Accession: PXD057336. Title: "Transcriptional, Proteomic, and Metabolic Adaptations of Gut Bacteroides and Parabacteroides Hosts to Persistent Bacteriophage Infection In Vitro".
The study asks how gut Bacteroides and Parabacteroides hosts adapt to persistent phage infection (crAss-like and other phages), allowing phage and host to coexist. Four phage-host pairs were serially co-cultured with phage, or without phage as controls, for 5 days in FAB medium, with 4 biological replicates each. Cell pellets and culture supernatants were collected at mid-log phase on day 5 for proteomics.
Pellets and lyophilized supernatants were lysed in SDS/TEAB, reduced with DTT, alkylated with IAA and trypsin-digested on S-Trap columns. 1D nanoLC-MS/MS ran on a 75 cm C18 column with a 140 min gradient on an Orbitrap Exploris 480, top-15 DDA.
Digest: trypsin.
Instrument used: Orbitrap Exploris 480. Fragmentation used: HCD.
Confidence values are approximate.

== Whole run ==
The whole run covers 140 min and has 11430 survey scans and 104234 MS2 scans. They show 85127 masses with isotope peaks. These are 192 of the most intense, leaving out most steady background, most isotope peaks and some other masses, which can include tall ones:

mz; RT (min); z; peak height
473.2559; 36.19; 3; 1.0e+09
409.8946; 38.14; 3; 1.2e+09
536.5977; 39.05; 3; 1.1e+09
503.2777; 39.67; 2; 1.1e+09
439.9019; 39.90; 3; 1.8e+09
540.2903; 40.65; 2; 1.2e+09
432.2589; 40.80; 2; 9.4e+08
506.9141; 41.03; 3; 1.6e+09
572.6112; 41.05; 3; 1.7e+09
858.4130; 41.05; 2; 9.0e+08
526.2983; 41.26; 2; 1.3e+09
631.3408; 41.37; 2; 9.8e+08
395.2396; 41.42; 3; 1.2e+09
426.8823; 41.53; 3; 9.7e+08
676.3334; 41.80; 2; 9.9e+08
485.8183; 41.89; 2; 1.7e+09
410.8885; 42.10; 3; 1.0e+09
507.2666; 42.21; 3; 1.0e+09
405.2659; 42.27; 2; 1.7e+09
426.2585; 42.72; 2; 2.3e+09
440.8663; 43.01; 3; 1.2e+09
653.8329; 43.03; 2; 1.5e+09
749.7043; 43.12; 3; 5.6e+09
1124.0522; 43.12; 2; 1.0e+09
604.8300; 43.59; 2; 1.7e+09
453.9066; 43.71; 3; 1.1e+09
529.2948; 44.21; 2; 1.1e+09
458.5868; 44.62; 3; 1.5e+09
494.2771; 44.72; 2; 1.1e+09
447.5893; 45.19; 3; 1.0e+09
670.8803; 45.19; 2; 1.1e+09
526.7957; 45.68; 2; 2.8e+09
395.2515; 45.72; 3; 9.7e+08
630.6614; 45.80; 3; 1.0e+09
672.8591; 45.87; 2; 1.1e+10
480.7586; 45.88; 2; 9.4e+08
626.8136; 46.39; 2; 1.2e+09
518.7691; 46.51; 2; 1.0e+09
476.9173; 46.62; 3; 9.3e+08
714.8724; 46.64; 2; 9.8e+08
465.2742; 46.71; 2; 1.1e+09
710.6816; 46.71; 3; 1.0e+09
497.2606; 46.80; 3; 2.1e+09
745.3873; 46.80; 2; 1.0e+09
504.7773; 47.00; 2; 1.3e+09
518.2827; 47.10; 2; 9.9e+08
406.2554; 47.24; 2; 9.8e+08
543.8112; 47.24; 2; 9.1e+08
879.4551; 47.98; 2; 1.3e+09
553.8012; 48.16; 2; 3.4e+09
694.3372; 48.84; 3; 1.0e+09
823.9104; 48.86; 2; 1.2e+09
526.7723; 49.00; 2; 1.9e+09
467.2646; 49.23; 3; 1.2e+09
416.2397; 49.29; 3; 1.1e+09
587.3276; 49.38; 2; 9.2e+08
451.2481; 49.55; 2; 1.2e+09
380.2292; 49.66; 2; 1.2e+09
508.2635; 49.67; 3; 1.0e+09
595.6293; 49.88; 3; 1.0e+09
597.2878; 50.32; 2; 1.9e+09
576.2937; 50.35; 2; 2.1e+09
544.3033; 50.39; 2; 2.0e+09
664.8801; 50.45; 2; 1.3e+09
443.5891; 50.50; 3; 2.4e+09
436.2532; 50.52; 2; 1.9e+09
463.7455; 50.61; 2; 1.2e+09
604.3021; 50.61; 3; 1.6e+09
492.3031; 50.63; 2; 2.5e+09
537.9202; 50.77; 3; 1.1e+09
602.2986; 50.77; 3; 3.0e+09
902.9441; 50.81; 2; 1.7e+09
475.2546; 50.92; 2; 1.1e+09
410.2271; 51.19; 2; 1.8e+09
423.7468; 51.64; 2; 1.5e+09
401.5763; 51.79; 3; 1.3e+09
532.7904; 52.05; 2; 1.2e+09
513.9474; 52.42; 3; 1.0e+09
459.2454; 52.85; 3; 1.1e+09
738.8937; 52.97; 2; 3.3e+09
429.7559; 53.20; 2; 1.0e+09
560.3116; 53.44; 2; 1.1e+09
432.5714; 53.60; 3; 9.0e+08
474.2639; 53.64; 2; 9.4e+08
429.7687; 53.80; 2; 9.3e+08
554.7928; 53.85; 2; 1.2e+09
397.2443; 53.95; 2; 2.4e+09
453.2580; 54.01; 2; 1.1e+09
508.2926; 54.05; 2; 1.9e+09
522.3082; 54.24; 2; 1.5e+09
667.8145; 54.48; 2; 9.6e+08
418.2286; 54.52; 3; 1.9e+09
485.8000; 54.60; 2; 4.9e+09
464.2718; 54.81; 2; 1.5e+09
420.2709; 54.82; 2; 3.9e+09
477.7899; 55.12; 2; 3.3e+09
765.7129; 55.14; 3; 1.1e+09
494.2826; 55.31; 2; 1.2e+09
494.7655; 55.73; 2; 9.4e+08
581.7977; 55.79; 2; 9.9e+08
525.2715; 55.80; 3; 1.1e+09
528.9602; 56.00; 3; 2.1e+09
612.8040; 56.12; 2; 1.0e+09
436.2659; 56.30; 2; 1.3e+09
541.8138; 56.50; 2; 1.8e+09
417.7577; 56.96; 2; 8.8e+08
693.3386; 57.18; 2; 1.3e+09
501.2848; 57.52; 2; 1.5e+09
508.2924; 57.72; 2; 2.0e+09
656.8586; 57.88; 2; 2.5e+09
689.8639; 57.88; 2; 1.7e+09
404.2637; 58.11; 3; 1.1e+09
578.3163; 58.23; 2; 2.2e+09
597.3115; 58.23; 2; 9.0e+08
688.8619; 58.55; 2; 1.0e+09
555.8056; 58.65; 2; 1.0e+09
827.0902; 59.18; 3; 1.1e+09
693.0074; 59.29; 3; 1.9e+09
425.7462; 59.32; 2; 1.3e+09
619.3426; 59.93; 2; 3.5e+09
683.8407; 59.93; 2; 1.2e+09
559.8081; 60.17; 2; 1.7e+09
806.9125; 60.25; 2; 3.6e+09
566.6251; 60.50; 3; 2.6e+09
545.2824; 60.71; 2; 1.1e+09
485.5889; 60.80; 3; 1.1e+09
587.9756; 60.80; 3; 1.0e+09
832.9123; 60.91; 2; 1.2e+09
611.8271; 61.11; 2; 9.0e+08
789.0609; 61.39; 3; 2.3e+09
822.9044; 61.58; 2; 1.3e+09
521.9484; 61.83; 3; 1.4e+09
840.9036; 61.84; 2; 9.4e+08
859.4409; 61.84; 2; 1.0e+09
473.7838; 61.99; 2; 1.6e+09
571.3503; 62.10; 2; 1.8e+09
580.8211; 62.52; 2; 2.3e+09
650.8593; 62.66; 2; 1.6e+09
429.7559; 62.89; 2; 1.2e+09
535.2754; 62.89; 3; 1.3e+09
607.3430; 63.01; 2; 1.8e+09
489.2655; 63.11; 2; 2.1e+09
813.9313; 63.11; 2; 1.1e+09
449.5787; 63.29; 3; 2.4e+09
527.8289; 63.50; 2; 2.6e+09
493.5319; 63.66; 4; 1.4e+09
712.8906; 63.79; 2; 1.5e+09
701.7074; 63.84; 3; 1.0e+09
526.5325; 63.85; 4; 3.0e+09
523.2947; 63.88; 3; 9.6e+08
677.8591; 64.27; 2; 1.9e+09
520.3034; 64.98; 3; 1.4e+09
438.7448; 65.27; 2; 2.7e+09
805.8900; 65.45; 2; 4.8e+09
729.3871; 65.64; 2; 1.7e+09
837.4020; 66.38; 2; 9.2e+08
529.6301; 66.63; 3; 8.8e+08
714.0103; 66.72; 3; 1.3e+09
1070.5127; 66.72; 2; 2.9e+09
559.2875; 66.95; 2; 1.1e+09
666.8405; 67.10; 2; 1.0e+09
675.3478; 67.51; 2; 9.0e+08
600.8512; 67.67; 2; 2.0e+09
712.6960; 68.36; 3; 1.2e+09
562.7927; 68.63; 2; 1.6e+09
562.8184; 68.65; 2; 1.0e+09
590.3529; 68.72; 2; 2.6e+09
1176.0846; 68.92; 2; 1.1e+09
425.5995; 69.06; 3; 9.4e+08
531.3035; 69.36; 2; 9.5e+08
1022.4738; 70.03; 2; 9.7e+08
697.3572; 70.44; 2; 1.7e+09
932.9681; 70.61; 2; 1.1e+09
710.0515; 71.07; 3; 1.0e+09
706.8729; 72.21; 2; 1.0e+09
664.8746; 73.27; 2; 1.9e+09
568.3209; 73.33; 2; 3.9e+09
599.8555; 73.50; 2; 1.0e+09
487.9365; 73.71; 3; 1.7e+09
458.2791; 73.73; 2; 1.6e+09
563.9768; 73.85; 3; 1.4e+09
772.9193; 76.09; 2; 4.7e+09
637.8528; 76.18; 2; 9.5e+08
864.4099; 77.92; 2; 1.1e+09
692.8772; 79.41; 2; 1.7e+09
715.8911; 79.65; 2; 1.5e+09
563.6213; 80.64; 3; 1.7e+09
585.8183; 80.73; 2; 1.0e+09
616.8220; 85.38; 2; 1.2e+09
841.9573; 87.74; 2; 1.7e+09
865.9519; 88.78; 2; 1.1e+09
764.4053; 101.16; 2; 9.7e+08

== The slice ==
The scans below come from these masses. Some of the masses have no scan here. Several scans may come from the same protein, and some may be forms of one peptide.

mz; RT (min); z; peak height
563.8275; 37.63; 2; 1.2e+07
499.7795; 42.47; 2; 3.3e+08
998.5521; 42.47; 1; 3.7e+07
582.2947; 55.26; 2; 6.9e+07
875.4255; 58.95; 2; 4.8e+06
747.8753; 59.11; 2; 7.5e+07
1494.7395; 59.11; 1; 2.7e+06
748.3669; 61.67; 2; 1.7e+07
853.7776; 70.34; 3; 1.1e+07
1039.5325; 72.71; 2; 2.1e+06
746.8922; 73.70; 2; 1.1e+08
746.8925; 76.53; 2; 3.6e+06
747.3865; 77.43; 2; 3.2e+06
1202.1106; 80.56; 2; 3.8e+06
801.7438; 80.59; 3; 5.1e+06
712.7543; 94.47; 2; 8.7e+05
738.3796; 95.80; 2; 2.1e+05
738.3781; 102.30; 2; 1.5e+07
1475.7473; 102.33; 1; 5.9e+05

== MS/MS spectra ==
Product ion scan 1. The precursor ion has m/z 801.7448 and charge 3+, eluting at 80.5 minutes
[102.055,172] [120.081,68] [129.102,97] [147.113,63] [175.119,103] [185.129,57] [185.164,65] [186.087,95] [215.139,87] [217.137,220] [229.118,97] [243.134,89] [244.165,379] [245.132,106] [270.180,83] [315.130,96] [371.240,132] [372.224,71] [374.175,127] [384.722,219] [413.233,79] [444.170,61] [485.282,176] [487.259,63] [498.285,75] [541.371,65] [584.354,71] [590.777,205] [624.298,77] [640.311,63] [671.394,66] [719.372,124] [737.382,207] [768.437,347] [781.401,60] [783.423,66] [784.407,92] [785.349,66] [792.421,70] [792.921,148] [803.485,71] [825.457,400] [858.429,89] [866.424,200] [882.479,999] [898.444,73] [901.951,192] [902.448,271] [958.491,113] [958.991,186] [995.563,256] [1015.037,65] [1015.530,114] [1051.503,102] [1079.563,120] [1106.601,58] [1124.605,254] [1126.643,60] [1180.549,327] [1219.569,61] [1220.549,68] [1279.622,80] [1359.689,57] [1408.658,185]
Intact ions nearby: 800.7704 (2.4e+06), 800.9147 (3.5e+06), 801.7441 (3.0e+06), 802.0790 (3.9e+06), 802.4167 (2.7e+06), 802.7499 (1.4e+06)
Peak assignments: {"y1": 175.119, "y3": 371.240, "y4": 485.282, "y5": 584.354, "y7": 768.437, "y7 2+": 384.722, "y8": 825.457, "y8 2+": 413.233, "y9": 882.479, "y10": 995.563, "y10 2+": 498.285, "y11": 1124.605, "b7": 624.298, "b8": 737.382, "b9": 866.424, "b11": 1051.503, "b12": 1180.549, "b13": 1279.622, "b14": 1408.658, "y11-H2O": 1106.601, "b8-H2O": 719.372, "GQ internal": 186.087, "IE-CO internal": 215.139, "ID internal": 229.118, "IE internal": 243.134, "EGQ internal": 315.130, "EGQE internal": 444.170, "immonium E": 102.055}
Leading candidate: PIDGGPSIEGQEVEIGGPSVNPVR
Confidence: firm
Source protein: V-type sodium ATPase subunit B (ntpB, A0A6N2UQY2, Bacteroides intestinalis)

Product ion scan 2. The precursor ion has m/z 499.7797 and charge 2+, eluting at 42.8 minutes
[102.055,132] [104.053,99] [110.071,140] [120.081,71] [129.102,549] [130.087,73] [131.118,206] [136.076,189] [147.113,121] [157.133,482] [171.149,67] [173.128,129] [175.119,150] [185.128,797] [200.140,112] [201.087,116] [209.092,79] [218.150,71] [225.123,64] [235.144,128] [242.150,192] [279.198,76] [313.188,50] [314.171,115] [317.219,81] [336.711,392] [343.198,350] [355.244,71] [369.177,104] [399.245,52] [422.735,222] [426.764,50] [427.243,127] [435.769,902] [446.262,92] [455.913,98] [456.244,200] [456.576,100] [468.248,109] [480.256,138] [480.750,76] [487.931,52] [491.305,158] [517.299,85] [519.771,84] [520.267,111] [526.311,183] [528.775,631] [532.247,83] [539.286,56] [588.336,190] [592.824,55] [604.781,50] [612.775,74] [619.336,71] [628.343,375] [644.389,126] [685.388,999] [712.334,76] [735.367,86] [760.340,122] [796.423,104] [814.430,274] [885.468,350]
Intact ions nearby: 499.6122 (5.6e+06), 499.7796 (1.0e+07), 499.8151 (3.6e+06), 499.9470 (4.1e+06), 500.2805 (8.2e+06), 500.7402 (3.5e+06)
Peak assignments: {"y1": 147.113, "y2": 218.150, "y3": 317.219, "y4": 446.262, "y5": 517.299, "y6": 588.336, "y7": 685.388, "y7 2+": 343.198, "y8": 814.430, "y9": 885.468, "b2": 185.128, "b3": 314.171, "y1-H2O": 129.102, "y1-NH3": 130.087, "y2-H2O": 200.140, "y8-H2O": 796.423, "a2": 157.133, "AEPA internal": 369.177, "PAAEV internal": 468.248, "PAAEVA internal": 539.286, "immonium E": 102.055}
Leading candidate: IAEPAAEVAK
Confidence: firm
Source protein: Multifunctional fusion protein (secF, A0A3E4L2A3, Bacteroides intestinalis)
Likely interfering peptide: NRGVVM(+15.99)NPVDHPMGGGEGR, charge 4, m/z 499.49; its peaks: y1 175.119, b4 427.243, b5 526.311, y6 532.247, y8 760.340

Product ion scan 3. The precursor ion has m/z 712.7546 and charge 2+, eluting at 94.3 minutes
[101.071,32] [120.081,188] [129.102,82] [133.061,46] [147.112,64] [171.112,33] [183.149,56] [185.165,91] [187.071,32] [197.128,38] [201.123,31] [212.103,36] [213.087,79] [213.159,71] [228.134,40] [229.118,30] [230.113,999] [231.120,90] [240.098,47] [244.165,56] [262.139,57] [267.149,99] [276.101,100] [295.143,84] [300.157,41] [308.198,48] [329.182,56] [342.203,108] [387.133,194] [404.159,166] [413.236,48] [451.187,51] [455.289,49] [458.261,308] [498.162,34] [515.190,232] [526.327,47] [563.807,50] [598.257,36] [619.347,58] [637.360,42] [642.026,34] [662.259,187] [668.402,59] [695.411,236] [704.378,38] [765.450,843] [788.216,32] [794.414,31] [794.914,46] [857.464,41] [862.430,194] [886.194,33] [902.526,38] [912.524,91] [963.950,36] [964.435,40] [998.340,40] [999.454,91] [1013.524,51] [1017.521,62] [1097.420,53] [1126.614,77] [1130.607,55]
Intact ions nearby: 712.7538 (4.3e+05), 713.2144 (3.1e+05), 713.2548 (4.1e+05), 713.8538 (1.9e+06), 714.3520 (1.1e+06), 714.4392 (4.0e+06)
Peak assignments: -
Leading candidate: none found

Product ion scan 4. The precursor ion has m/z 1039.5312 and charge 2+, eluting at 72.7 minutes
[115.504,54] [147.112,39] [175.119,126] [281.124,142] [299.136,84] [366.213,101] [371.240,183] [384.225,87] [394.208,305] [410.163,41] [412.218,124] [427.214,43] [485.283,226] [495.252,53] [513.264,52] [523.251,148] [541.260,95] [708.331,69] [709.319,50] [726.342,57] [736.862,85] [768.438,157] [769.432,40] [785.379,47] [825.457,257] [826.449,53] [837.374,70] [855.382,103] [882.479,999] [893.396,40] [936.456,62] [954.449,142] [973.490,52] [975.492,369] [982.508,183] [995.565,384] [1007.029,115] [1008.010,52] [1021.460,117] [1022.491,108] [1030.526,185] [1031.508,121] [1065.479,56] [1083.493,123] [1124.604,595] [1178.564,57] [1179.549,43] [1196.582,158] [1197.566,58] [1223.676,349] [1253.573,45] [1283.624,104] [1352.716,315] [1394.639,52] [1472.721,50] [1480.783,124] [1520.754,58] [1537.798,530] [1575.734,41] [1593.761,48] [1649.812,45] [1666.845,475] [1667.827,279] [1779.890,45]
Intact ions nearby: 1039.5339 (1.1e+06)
Relative to scan 1, the neutral mass is about 325.16 Da lighter. The peaks in common include scan 1's y1, y3, y4, y7, y8, y9, y10 and y11. Shifted by that mass: scan 1's b7 to 299.136 (b4 here), b8 to 412.218 (b5 here), b9 to 541.260 (b6 here), b11 to 726.342 (b8 here), b12 to 855.382 (b9 here).
Peak assignments: {"y1": 175.119, "y3": 371.240, "y4": 485.283, "y7": 768.438, "y8": 825.457, "y9": 882.479, "y10": 995.565, "y11": 1124.604, "y12": 1223.676, "y13": 1352.716, "y14": 1480.783, "y15": 1537.798, "y16": 1666.845, "y19 2+": 982.508, "b4": 299.136, "b5": 412.218, "b6": 541.260, "b8": 726.342, "b9": 855.382, "b10": 954.449, "b11": 1083.493, "b12": 1196.582, "b17": 1593.761, "y15-NH3": 1520.754, "y16-NH3": 1649.812, "y19-H2O 2+": 973.490, "b4-H2O": 281.124, "b5-H2O": 394.208, "b6-H2O": 523.251, "b8-H2O": 708.331, "b8-NH3": 709.319, "b9-H2O": 837.374, "b11-H2O": 1065.479, "b12-H2O": 1178.564, "b12-NH3": 1179.549, "a5": 384.225, "a6": 513.264, "p-H2O 2+": 1030.526}
Leading candidate: GGPSIEGQEVEIGGPSVNPVR
Confidence: firm
Source protein: V-type sodium ATPase subunit B (ntpB, A0A6N2UQY2, Bacteroides intestinalis)

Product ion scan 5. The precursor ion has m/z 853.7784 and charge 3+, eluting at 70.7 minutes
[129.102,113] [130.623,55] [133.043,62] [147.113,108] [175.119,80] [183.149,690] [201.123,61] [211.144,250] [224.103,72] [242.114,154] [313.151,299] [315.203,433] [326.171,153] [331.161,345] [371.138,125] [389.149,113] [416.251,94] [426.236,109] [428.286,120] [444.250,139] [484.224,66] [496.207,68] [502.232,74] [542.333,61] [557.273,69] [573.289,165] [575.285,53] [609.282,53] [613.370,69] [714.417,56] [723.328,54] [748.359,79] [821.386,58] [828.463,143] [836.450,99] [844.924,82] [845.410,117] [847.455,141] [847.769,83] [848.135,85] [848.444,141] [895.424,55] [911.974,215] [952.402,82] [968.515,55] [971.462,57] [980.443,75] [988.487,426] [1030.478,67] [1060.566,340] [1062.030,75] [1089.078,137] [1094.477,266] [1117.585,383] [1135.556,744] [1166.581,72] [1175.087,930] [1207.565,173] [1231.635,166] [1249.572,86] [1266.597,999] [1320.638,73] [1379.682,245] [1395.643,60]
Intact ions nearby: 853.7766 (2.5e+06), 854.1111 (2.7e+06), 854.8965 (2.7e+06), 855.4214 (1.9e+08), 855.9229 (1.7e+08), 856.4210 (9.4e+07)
Peak assignments: {"y1": 175.119, "y16 2+": 847.455, "y17 2+": 911.974, "y18 2+": 968.515, "y20 2+": 1060.566, "y21 2+": 1089.078, "y22 2+": 1117.585, "y23 2+": 1175.087, "y24 2+": 1231.635, "b2": 211.144, "b3": 326.171, "y23-NH3 2+": 1166.581, "a2": 183.149, "p-H2O 3+": 847.769, "GPS-H2O internal": 224.103, "GPS internal": 242.114}
Leading candidate: PIDGGPSIEGQEVEIGGPSVNPVRR
Confidence: good
Source protein: V-type sodium ATPase subunit B (ntpB, A0A6N2UQY2, Bacteroides intestinalis)

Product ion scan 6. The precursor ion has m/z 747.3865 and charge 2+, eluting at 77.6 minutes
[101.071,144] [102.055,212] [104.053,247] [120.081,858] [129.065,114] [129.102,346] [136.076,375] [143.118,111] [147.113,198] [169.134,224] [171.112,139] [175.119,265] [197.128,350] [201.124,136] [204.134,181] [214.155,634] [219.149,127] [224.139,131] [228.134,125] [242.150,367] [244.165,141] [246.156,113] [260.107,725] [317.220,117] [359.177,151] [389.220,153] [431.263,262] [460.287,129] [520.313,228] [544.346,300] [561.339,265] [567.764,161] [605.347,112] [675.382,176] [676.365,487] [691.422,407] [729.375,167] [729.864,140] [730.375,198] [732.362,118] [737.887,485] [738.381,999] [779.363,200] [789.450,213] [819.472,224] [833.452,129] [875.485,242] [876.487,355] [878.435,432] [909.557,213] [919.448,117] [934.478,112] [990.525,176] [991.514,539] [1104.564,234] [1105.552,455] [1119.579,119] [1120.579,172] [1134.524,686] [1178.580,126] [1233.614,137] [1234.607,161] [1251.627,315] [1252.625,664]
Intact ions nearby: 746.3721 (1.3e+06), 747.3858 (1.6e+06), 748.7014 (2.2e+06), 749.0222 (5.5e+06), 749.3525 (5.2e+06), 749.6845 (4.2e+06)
Peak assignments: {"y1": 175.119, "y2": 246.156, "y4": 460.287, "y5": 561.339, "y6": 676.365, "y7": 789.450, "y8": 876.487, "y9": 991.514, "y10": 1105.552, "y11": 1252.625, "b2": 242.150, "b3": 389.220, "y11-H2O": 1234.607, "b2-H2O": 224.139, "a1": 101.071, "a2": 214.155, "p-H2O 2+": 738.381, "immonium F": 120.081}
Leading candidate: QLFNDSLN(+0.98)TTLAR
Confidence: firm
Source protein: Multifunctional fusion protein (secF, A0A3E4L2A3, Bacteroides intestinalis)

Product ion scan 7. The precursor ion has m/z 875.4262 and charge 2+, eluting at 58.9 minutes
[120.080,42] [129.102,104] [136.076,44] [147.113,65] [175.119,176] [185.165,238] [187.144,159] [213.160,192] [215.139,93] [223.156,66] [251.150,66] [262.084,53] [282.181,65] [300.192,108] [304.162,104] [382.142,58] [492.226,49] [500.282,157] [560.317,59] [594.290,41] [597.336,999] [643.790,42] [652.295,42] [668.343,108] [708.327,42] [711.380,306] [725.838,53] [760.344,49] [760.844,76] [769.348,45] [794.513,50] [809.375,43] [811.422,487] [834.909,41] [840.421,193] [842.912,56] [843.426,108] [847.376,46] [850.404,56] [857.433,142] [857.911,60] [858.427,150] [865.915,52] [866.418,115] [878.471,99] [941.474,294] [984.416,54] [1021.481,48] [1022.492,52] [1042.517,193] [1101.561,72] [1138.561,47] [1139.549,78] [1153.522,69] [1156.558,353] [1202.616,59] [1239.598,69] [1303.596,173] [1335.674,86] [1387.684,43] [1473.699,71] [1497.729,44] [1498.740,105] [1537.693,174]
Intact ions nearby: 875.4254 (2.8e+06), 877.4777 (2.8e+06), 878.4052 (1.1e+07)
Peak assignments: {"y1": 175.119, "y2": 304.162, "y4": 500.282, "y5": 597.336, "y6": 711.380, "y7": 840.421, "y8": 941.474, "y9": 1042.517, "y10": 1156.558, "y11": 1303.596, "y11 2+": 652.295, "y12 2+": 725.838, "y13": 1537.693, "y13 2+": 769.348, "b2": 213.160, "b3": 300.192, "b5": 594.290, "b10": 1153.522, "y10-H2O": 1138.561, "y11-CH4SO": 1239.598, "y11-NH3 2+": 643.790, "y13-CH4SO": 1473.699, "y13-H2O 2+": 760.344, "y13-NH3 2+": 760.844, "b3-H2O": 282.181, "a2": 185.165, "p-CH4SO 2+": 843.426, "p-H2O 2+": 866.418, "M(+15.99)N internal": 262.084, "SFM(+15.99) internal": 382.142, "immonium F": 120.080}
Leading candidate: IVSFM(+15.99)NTTENPPVER
Confidence: firm
Source protein: V-type sodium ATPase subunit B (ntpB, A0A6N2UQY2, Bacteroides intestinalis)

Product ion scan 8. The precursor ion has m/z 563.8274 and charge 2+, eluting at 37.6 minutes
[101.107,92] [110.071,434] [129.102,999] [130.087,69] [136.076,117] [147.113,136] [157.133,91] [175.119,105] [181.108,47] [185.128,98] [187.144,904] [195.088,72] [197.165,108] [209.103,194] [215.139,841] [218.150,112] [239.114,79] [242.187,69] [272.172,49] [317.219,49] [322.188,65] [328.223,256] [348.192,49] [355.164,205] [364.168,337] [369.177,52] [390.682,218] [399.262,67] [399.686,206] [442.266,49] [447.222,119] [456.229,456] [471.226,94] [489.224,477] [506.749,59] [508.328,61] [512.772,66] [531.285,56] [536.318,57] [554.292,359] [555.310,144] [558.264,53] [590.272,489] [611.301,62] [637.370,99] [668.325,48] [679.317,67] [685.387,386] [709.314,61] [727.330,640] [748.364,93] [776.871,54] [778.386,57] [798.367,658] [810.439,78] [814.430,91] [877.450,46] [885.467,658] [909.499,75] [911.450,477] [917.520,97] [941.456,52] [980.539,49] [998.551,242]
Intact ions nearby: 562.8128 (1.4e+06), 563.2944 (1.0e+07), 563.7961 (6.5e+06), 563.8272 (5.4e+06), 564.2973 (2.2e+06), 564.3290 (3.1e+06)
Relative to scan 2, this peptide measures about 128.10 Da heavier. Recurring here: that scan's y1, y2, y3, y7, y8 and y9. Shifted by that mass: that scan's b3 to 442.266 (b4 here).
Peak assignments: {"y1": 147.113, "y2": 218.150, "y3": 317.219, "y7": 685.387, "y8": 814.430, "y9": 885.467, "y10": 998.551, "b2": 242.187, "b4": 442.266, "b8": 810.439, "b9": 909.499, "b10": 980.539, "y1-H2O": 129.102, "y1-NH3": 130.087, "a1": 101.107, "p-NH3 2+": 555.310}
Leading candidate: KIAEPAAEVAK
Confidence: firm
Source protein: Multifunctional fusion protein (secF, A0A3E4L2A3, Bacteroides intestinalis)
Likely interfering peptide: TIIAHTPC(+57.02)GR, charge 2, m/z 563.30; its peaks: y1 175.119, b2 215.139, b3 328.223, b4 399.262, y4 489.224, b5 536.318, y5 590.272, b6 637.370, y6 727.330, y7 798.367, y8 911.450

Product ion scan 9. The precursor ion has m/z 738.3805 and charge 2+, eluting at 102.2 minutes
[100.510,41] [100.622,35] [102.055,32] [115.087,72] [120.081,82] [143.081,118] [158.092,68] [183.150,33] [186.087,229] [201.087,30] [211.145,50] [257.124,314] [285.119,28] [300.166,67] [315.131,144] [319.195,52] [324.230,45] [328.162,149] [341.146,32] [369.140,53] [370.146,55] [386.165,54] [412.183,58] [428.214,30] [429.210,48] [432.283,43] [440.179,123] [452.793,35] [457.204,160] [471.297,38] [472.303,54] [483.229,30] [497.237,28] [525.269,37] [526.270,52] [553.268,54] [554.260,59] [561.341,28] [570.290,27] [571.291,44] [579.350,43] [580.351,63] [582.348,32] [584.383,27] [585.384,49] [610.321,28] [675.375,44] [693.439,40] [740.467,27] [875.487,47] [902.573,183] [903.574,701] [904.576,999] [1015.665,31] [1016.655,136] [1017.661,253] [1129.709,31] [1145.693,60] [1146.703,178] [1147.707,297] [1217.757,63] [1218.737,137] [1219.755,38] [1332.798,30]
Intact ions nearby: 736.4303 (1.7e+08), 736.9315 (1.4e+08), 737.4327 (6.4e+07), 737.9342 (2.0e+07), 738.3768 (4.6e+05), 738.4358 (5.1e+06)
Peak assignments: {"y5": 561.341, "y6": 675.375, "y8": 875.487, "y1-NH3": 158.092, "immonium F": 120.081}
Leading candidate: (-17.03)-QLFNDSLNTTLAR
Confidence: good
Source protein: Multifunctional fusion protein (secF, A0A3E4L2A3, Bacteroides intestinalis)

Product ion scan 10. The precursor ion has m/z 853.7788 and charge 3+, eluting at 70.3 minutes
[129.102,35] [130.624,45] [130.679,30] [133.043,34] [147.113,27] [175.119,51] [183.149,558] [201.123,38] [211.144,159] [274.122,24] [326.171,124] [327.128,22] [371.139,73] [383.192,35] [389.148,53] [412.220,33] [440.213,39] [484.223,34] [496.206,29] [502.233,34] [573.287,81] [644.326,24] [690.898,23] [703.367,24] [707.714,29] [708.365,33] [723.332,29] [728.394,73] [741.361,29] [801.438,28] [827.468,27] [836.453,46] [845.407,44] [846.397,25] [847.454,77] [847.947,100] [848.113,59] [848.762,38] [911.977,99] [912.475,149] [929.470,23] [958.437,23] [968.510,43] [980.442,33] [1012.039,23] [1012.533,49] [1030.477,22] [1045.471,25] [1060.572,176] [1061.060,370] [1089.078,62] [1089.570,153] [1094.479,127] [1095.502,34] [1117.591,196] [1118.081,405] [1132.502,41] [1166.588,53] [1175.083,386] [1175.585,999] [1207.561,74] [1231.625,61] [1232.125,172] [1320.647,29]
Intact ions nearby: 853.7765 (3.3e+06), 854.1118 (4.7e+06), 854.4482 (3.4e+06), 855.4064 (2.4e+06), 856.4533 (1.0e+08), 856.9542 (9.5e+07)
Same precursor as scan 5 and at about the same time. Recurring here: scan 5's y16 2+, y17 2+, y18 2+, y20 2+, y21 2+, y22 2+, y23 2+ and y24 2+.
Peak assignments: {"y1": 175.119, "y7": 827.468, "y16 2+": 847.454, "y17 2+": 911.977, "y18 2+": 968.510, "y19 2+": 1012.039, "y20 2+": 1060.572, "y21 2+": 1089.078, "y22 2+": 1117.591, "y23 2+": 1175.083, "y24 2+": 1231.625, "b2": 211.144, "b3": 326.171, "b4": 383.192, "b5": 440.213, "y23-NH3 2+": 1166.588, "a2": 183.149, "a5": 412.220, "p-NH3 3+": 848.113, "DGGP internal": 327.128, "y17 2+ isotope": 912.475, "y19 2+ isotope": 1012.533, "y21 2+ isotope": 1089.570, "y23 2+ isotope": 1175.585, "y24 2+ isotope": 1232.125}
Leading candidate: PIDGGPSIEGQEVEIGGPSVNPVRR
Confidence: good
Source protein: V-type sodium ATPase subunit B (ntpB, A0A6N2UQY2, Bacteroides intestinalis)

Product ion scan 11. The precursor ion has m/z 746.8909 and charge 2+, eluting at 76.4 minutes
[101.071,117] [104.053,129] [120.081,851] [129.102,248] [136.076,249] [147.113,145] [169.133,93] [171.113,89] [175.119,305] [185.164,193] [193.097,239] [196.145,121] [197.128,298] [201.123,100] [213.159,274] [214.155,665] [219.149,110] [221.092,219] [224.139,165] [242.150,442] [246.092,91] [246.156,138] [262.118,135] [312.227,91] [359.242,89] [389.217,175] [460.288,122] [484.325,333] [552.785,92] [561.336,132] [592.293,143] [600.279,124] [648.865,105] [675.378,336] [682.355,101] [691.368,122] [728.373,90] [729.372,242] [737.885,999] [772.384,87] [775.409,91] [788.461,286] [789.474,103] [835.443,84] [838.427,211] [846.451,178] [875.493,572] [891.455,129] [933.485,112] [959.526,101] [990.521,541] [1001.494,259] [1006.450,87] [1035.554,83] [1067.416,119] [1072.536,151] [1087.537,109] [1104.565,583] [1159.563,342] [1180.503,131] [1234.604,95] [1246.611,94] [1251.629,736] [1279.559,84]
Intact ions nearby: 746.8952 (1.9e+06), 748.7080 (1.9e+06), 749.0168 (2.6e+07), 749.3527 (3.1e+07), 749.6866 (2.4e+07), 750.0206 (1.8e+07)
Relative to scan 6, the neutral mass is about 0.99 Da lighter. Shared peaks include that scan's b2, b3, y1, y2, y4 and y5. Moved by the same mass: that scan's y6 to 675.378, y7 to 788.461, y8 to 875.493, y9 to 990.521, y10 to 1104.565.
Peak assignments: {"y1": 175.119, "y2": 246.156, "y3": 359.242, "y4": 460.288, "y5": 561.336, "y6": 675.378, "y7": 788.461, "y8": 875.493, "y9": 990.521, "y10": 1104.565, "y10 2+": 552.785, "y11": 1251.629, "b2": 242.150, "b3": 389.217, "y10-NH3": 1087.537, "y11-NH3": 1234.604, "b2-H2O": 224.139, "b5-H2O": 600.279, "a1": 101.071, "a2": 214.155, "p-H2O 2+": 737.885, "SL internal": 201.123, "FN internal": 262.118, "immonium F": 120.081}
Leading candidate: QLFNDSLNTTLAR
Confidence: firm
Source protein: Multifunctional fusion protein (secF, A0A3E4L2A3, Bacteroides intestinalis)

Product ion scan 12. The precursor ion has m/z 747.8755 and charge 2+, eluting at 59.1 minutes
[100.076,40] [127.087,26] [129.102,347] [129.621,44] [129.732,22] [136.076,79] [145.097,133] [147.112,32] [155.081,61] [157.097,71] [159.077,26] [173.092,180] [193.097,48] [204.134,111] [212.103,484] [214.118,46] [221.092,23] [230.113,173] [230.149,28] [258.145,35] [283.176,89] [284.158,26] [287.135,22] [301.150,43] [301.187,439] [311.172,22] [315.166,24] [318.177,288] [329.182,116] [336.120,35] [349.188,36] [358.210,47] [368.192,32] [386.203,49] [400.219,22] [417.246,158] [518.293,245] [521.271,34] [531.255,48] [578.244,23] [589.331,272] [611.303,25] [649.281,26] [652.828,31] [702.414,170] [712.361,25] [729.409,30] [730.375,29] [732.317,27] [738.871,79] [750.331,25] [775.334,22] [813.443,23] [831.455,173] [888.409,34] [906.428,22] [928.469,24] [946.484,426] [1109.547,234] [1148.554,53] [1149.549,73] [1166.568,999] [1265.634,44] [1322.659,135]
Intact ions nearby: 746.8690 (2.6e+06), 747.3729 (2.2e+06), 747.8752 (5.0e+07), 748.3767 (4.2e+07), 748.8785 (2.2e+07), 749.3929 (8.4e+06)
Peak assignments: {"y1": 147.112, "y2": 204.134, "y3": 318.177, "y4": 417.246, "y5": 518.293, "y6": 589.331, "y7": 702.414, "y8": 831.455, "y9": 946.484, "y10": 1109.547, "y11": 1166.568, "y12": 1265.634, "y13": 1322.659, "y14 2+": 712.361, "b2": 173.092, "b3": 230.113, "b4": 329.182, "b5": 386.203, "b9": 906.428, "y1-H2O": 129.102, "y3-NH3": 301.150, "y4-NH3": 400.219, "y8-H2O": 813.443, "y9-H2O": 928.469, "y11-H2O": 1148.554, "y11-NH3": 1149.549, "y13-H2O 2+": 652.828, "b2-H2O": 155.081, "b3-H2O": 212.103, "b4-H2O": 311.172, "b5-H2O": 368.192, "b6-H2O": 531.255, "b9-H2O": 888.409, "a2": 145.097, "a4": 301.187, "a5": 358.210, "p-H2O 2+": 738.871, "GV internal": 157.097, "TG internal": 159.077, "GY-CO internal": 193.097, "VN internal": 214.118, "GY internal": 221.092, "TGV internal": 258.145, "TVN internal": 315.166, "GYD internal": 336.120, "immonium Y": 136.076}
Leading candidate: ATGVGYDELATVNGK
Confidence: firm
Source protein: V-type sodium ATPase subunit B (ntpB, A0A6N2UQY2, Bacteroides intestinalis)

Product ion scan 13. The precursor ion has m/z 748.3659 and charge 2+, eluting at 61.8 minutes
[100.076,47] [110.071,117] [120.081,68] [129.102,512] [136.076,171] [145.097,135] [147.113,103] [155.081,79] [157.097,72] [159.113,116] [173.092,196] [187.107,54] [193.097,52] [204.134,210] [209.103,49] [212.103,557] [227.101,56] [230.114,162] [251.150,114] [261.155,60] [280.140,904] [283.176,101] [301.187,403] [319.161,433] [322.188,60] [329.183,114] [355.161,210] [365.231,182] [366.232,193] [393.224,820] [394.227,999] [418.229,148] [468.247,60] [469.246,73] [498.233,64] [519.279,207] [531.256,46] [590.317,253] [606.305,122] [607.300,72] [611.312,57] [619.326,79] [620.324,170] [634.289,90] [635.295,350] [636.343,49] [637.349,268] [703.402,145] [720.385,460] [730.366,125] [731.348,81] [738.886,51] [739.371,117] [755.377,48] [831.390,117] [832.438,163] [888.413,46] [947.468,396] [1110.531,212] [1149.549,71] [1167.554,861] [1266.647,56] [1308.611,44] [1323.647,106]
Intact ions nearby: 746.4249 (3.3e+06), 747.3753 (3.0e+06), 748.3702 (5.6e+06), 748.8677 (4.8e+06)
Peak assignments: {"y1": 147.113, "y2": 204.134, "y3": 319.161, "y4": 418.229, "y5": 519.279, "y6": 590.317, "y7": 703.402, "y8": 832.438, "y9": 947.468, "y10": 1110.531, "y11": 1167.554, "y13": 1323.647, "b2": 173.092, "b3": 230.114, "b4": 329.183, "y1-H2O": 129.102, "y2-NH3": 187.107, "y11-H2O": 1149.549, "b2-H2O": 155.081, "b3-H2O": 212.103, "b6-H2O": 531.256, "b9-H2O": 888.413, "a2": 145.097, "a4": 301.187, "immonium Y": 136.076}
Leading candidate: ATGVGYDELATVDGK
Confidence: firm
Source protein: V-type sodium ATPase subunit B (ntpB, A0A6N2UQY2, Bacteroides intestinalis) (or a close relative)

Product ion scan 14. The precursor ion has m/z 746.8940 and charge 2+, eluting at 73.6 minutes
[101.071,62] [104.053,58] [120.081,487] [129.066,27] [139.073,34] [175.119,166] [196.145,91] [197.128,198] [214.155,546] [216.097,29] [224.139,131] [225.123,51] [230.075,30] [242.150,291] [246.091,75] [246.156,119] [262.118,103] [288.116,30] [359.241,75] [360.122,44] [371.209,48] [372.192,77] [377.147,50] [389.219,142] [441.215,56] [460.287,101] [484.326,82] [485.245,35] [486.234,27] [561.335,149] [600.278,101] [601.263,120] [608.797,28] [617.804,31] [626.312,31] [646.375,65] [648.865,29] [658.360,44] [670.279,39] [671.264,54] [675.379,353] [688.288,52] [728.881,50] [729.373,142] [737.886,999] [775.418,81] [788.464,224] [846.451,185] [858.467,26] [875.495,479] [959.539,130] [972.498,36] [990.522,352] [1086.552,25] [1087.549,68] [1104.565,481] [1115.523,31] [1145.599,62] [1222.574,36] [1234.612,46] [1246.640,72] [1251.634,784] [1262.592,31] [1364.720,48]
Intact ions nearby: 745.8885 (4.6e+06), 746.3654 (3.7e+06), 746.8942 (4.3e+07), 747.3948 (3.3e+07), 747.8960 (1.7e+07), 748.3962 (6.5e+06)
The same precursor as scan 11, but 3 min earlier. The peaks in common include scan 11's y4, y5, y6, y7, y8, y9, y10 and y11.
Peak assignments: {"y1": 175.119, "y2": 246.156, "y3": 359.241, "y4": 460.287, "y5": 561.335, "y6": 675.379, "y7": 788.464, "y8": 875.495, "y9": 990.522, "y10": 1104.565, "y11": 1251.634, "y12": 1364.720, "b2": 242.150, "b3": 389.219, "y8-NH3": 858.467, "y10-H2O": 1086.552, "y11-NH3": 1234.612, "y11-NH3 2+": 617.804, "b2-H2O": 224.139, "b2-NH3": 225.123, "b3-H2O": 371.209, "b3-NH3": 372.192, "b4-NH3": 486.234, "b5-H2O": 600.278, "b5-NH3": 601.263, "b6-NH3": 688.288, "a1": 101.071, "a2": 214.155, "p-H2O 2+": 737.886, "NT internal": 216.097, "ND internal": 230.075, "FN internal": 262.118, "FND internal": 377.147, "immonium F": 120.081}
Leading candidate: QLFNDSLNTTLAR
Confidence: firm
Source protein: Multifunctional fusion protein (secF, A0A3E4L2A3, Bacteroides intestinalis)
Likely interfering peptide: MNTGEIAEGAMVLR, charge 2, m/z 746.36; its peaks: b2 246.091, y6 646.375, y7 775.418, y8 846.451, y9 959.539, y11 1145.599, y12 1246.640

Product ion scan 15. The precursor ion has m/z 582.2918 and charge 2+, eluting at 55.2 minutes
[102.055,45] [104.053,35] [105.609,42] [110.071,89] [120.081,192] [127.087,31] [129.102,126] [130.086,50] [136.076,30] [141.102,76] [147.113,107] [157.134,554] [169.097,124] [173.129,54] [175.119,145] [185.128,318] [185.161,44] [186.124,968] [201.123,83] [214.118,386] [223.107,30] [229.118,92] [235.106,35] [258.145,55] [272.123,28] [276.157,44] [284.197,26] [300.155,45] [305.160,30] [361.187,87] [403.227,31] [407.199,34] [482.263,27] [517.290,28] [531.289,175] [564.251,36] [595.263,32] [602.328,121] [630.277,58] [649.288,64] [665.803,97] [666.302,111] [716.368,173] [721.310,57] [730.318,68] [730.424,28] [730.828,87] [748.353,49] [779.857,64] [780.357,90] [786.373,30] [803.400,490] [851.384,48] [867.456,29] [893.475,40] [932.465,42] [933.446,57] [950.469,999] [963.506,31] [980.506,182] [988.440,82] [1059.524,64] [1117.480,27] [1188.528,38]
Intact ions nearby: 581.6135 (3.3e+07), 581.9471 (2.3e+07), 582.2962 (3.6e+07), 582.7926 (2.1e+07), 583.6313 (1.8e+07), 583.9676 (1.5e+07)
Peak assignments: {"y1": 175.119, "y3": 403.227, "y5": 531.289, "y6": 602.328, "y7": 716.368, "y8": 803.400, "y9": 950.469, "b2": 214.118, "b3": 361.187, "y8-NH3": 786.373, "y9-H2O": 932.465, "y9-NH3": 933.446, "a2": 186.124, "LD-CO internal": 201.123, "LD internal": 229.118, "FS internal": 235.106, "ALD internal": 300.155, "immonium F": 120.081}
Leading candidate: NVFSNAGALDR
Confidence: firm
Source protein: V-type sodium ATPase subunit B (ntpB, A0A6N2UQY2, Bacteroides intestinalis)
Likely interfering peptide: ALVEAAAEHDESLMEK, charge 3, m/z 581.61; its peaks: y1 147.113, b2 185.128, y2 276.157, b3 284.197, y3 407.199, y7 851.384, y8 988.440, y9 1117.480

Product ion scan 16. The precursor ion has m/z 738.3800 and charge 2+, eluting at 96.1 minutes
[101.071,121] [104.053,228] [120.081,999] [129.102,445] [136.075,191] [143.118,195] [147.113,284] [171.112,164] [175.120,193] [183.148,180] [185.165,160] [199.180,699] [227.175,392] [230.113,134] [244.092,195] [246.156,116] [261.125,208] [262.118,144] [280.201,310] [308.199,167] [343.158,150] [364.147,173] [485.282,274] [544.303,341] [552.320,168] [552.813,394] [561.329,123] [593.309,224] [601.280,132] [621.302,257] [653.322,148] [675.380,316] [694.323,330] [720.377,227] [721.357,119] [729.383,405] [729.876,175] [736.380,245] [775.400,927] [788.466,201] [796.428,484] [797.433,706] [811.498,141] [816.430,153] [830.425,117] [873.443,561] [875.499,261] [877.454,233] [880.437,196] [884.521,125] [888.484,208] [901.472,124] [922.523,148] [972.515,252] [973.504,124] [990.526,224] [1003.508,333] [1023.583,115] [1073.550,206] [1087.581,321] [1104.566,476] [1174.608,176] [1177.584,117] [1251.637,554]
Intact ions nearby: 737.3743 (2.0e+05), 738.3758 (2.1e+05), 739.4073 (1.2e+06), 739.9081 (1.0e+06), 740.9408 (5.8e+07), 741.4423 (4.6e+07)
Relative to scan 11, this peptide measures about 17.02 Da lighter. Shared peaks include that scan's y1, y2, y6, y7, y8, y9, y10 and y11.
Peak assignments: {"y1": 175.120, "y2": 246.156, "y6": 675.380, "y7": 788.466, "y8": 875.499, "y9": 990.526, "y10": 1104.566, "y11": 1251.637, "y9-H2O": 972.515, "y9-NH3": 973.504, "p-H2O 2+": 729.383, "p-NH3 2+": 729.876, "immonium Q": 101.071, "immonium F": 120.081}
Leading candidate: (-17.03)-QLFNDSLNTTLAR
Confidence: firm
Source protein: Multifunctional fusion protein (secF, A0A3E4L2A3, Bacteroides intestinalis)

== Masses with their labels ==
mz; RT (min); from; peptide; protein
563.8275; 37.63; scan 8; KIAEPAAEVAK; secF
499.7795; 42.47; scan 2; IAEPAAEVAK; secF
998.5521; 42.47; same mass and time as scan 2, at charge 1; IAEPAAEVAK; secF
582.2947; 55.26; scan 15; NVFSNAGALDR; ntpB
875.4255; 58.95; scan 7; IVSFM(+15.99)NTTENPPVER; ntpB
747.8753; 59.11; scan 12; ATGVGYDELATVNGK; ntpB
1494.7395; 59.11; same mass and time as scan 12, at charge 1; ATGVGYDELATVNGK; ntpB
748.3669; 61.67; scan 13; ATGVGYDELATVDGK; ntpB (or a close relative)
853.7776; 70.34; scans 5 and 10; PIDGGPSIEGQEVEIGGPSVNPVRR; ntpB
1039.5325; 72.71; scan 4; GGPSIEGQEVEIGGPSVNPVR; ntpB
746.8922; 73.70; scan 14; QLFNDSLNTTLAR; secF
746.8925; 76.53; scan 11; QLFNDSLNTTLAR; secF
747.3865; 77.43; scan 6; QLFNDSLN(+0.98)TTLAR; secF
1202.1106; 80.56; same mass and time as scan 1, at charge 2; PIDGGPSIEGQEVEIGGPSVNPVR; ntpB
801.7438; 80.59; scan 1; PIDGGPSIEGQEVEIGGPSVNPVR; ntpB
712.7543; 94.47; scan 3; no label; -
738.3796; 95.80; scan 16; (-17.03)-QLFNDSLNTTLAR; secF
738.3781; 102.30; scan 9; (-17.03)-QLFNDSLNTTLAR; secF
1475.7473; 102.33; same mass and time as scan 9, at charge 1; (-17.03)-QLFNDSLNTTLAR; secF

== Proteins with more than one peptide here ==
- Scans 1, 4, 5, 7, 10, 12, 13 and 15: 7 peptides of V-type sodium ATPase subunit B (ntpB, A0A6N2UQY2, Bacteroides intestinalis). These scans cover residues 25-39, 94-118 and 187-212 of its 442 residues. 1 of the peptides could also come from a close relative.
- Scans 2, 6, 8, 9, 11, 14 and 16: 3 peptides of Multifunctional fusion protein (secF, A0A3E4L2A3, Bacteroides intestinalis). These scans cover residues 920-932 and 989-999 of its 999 residues.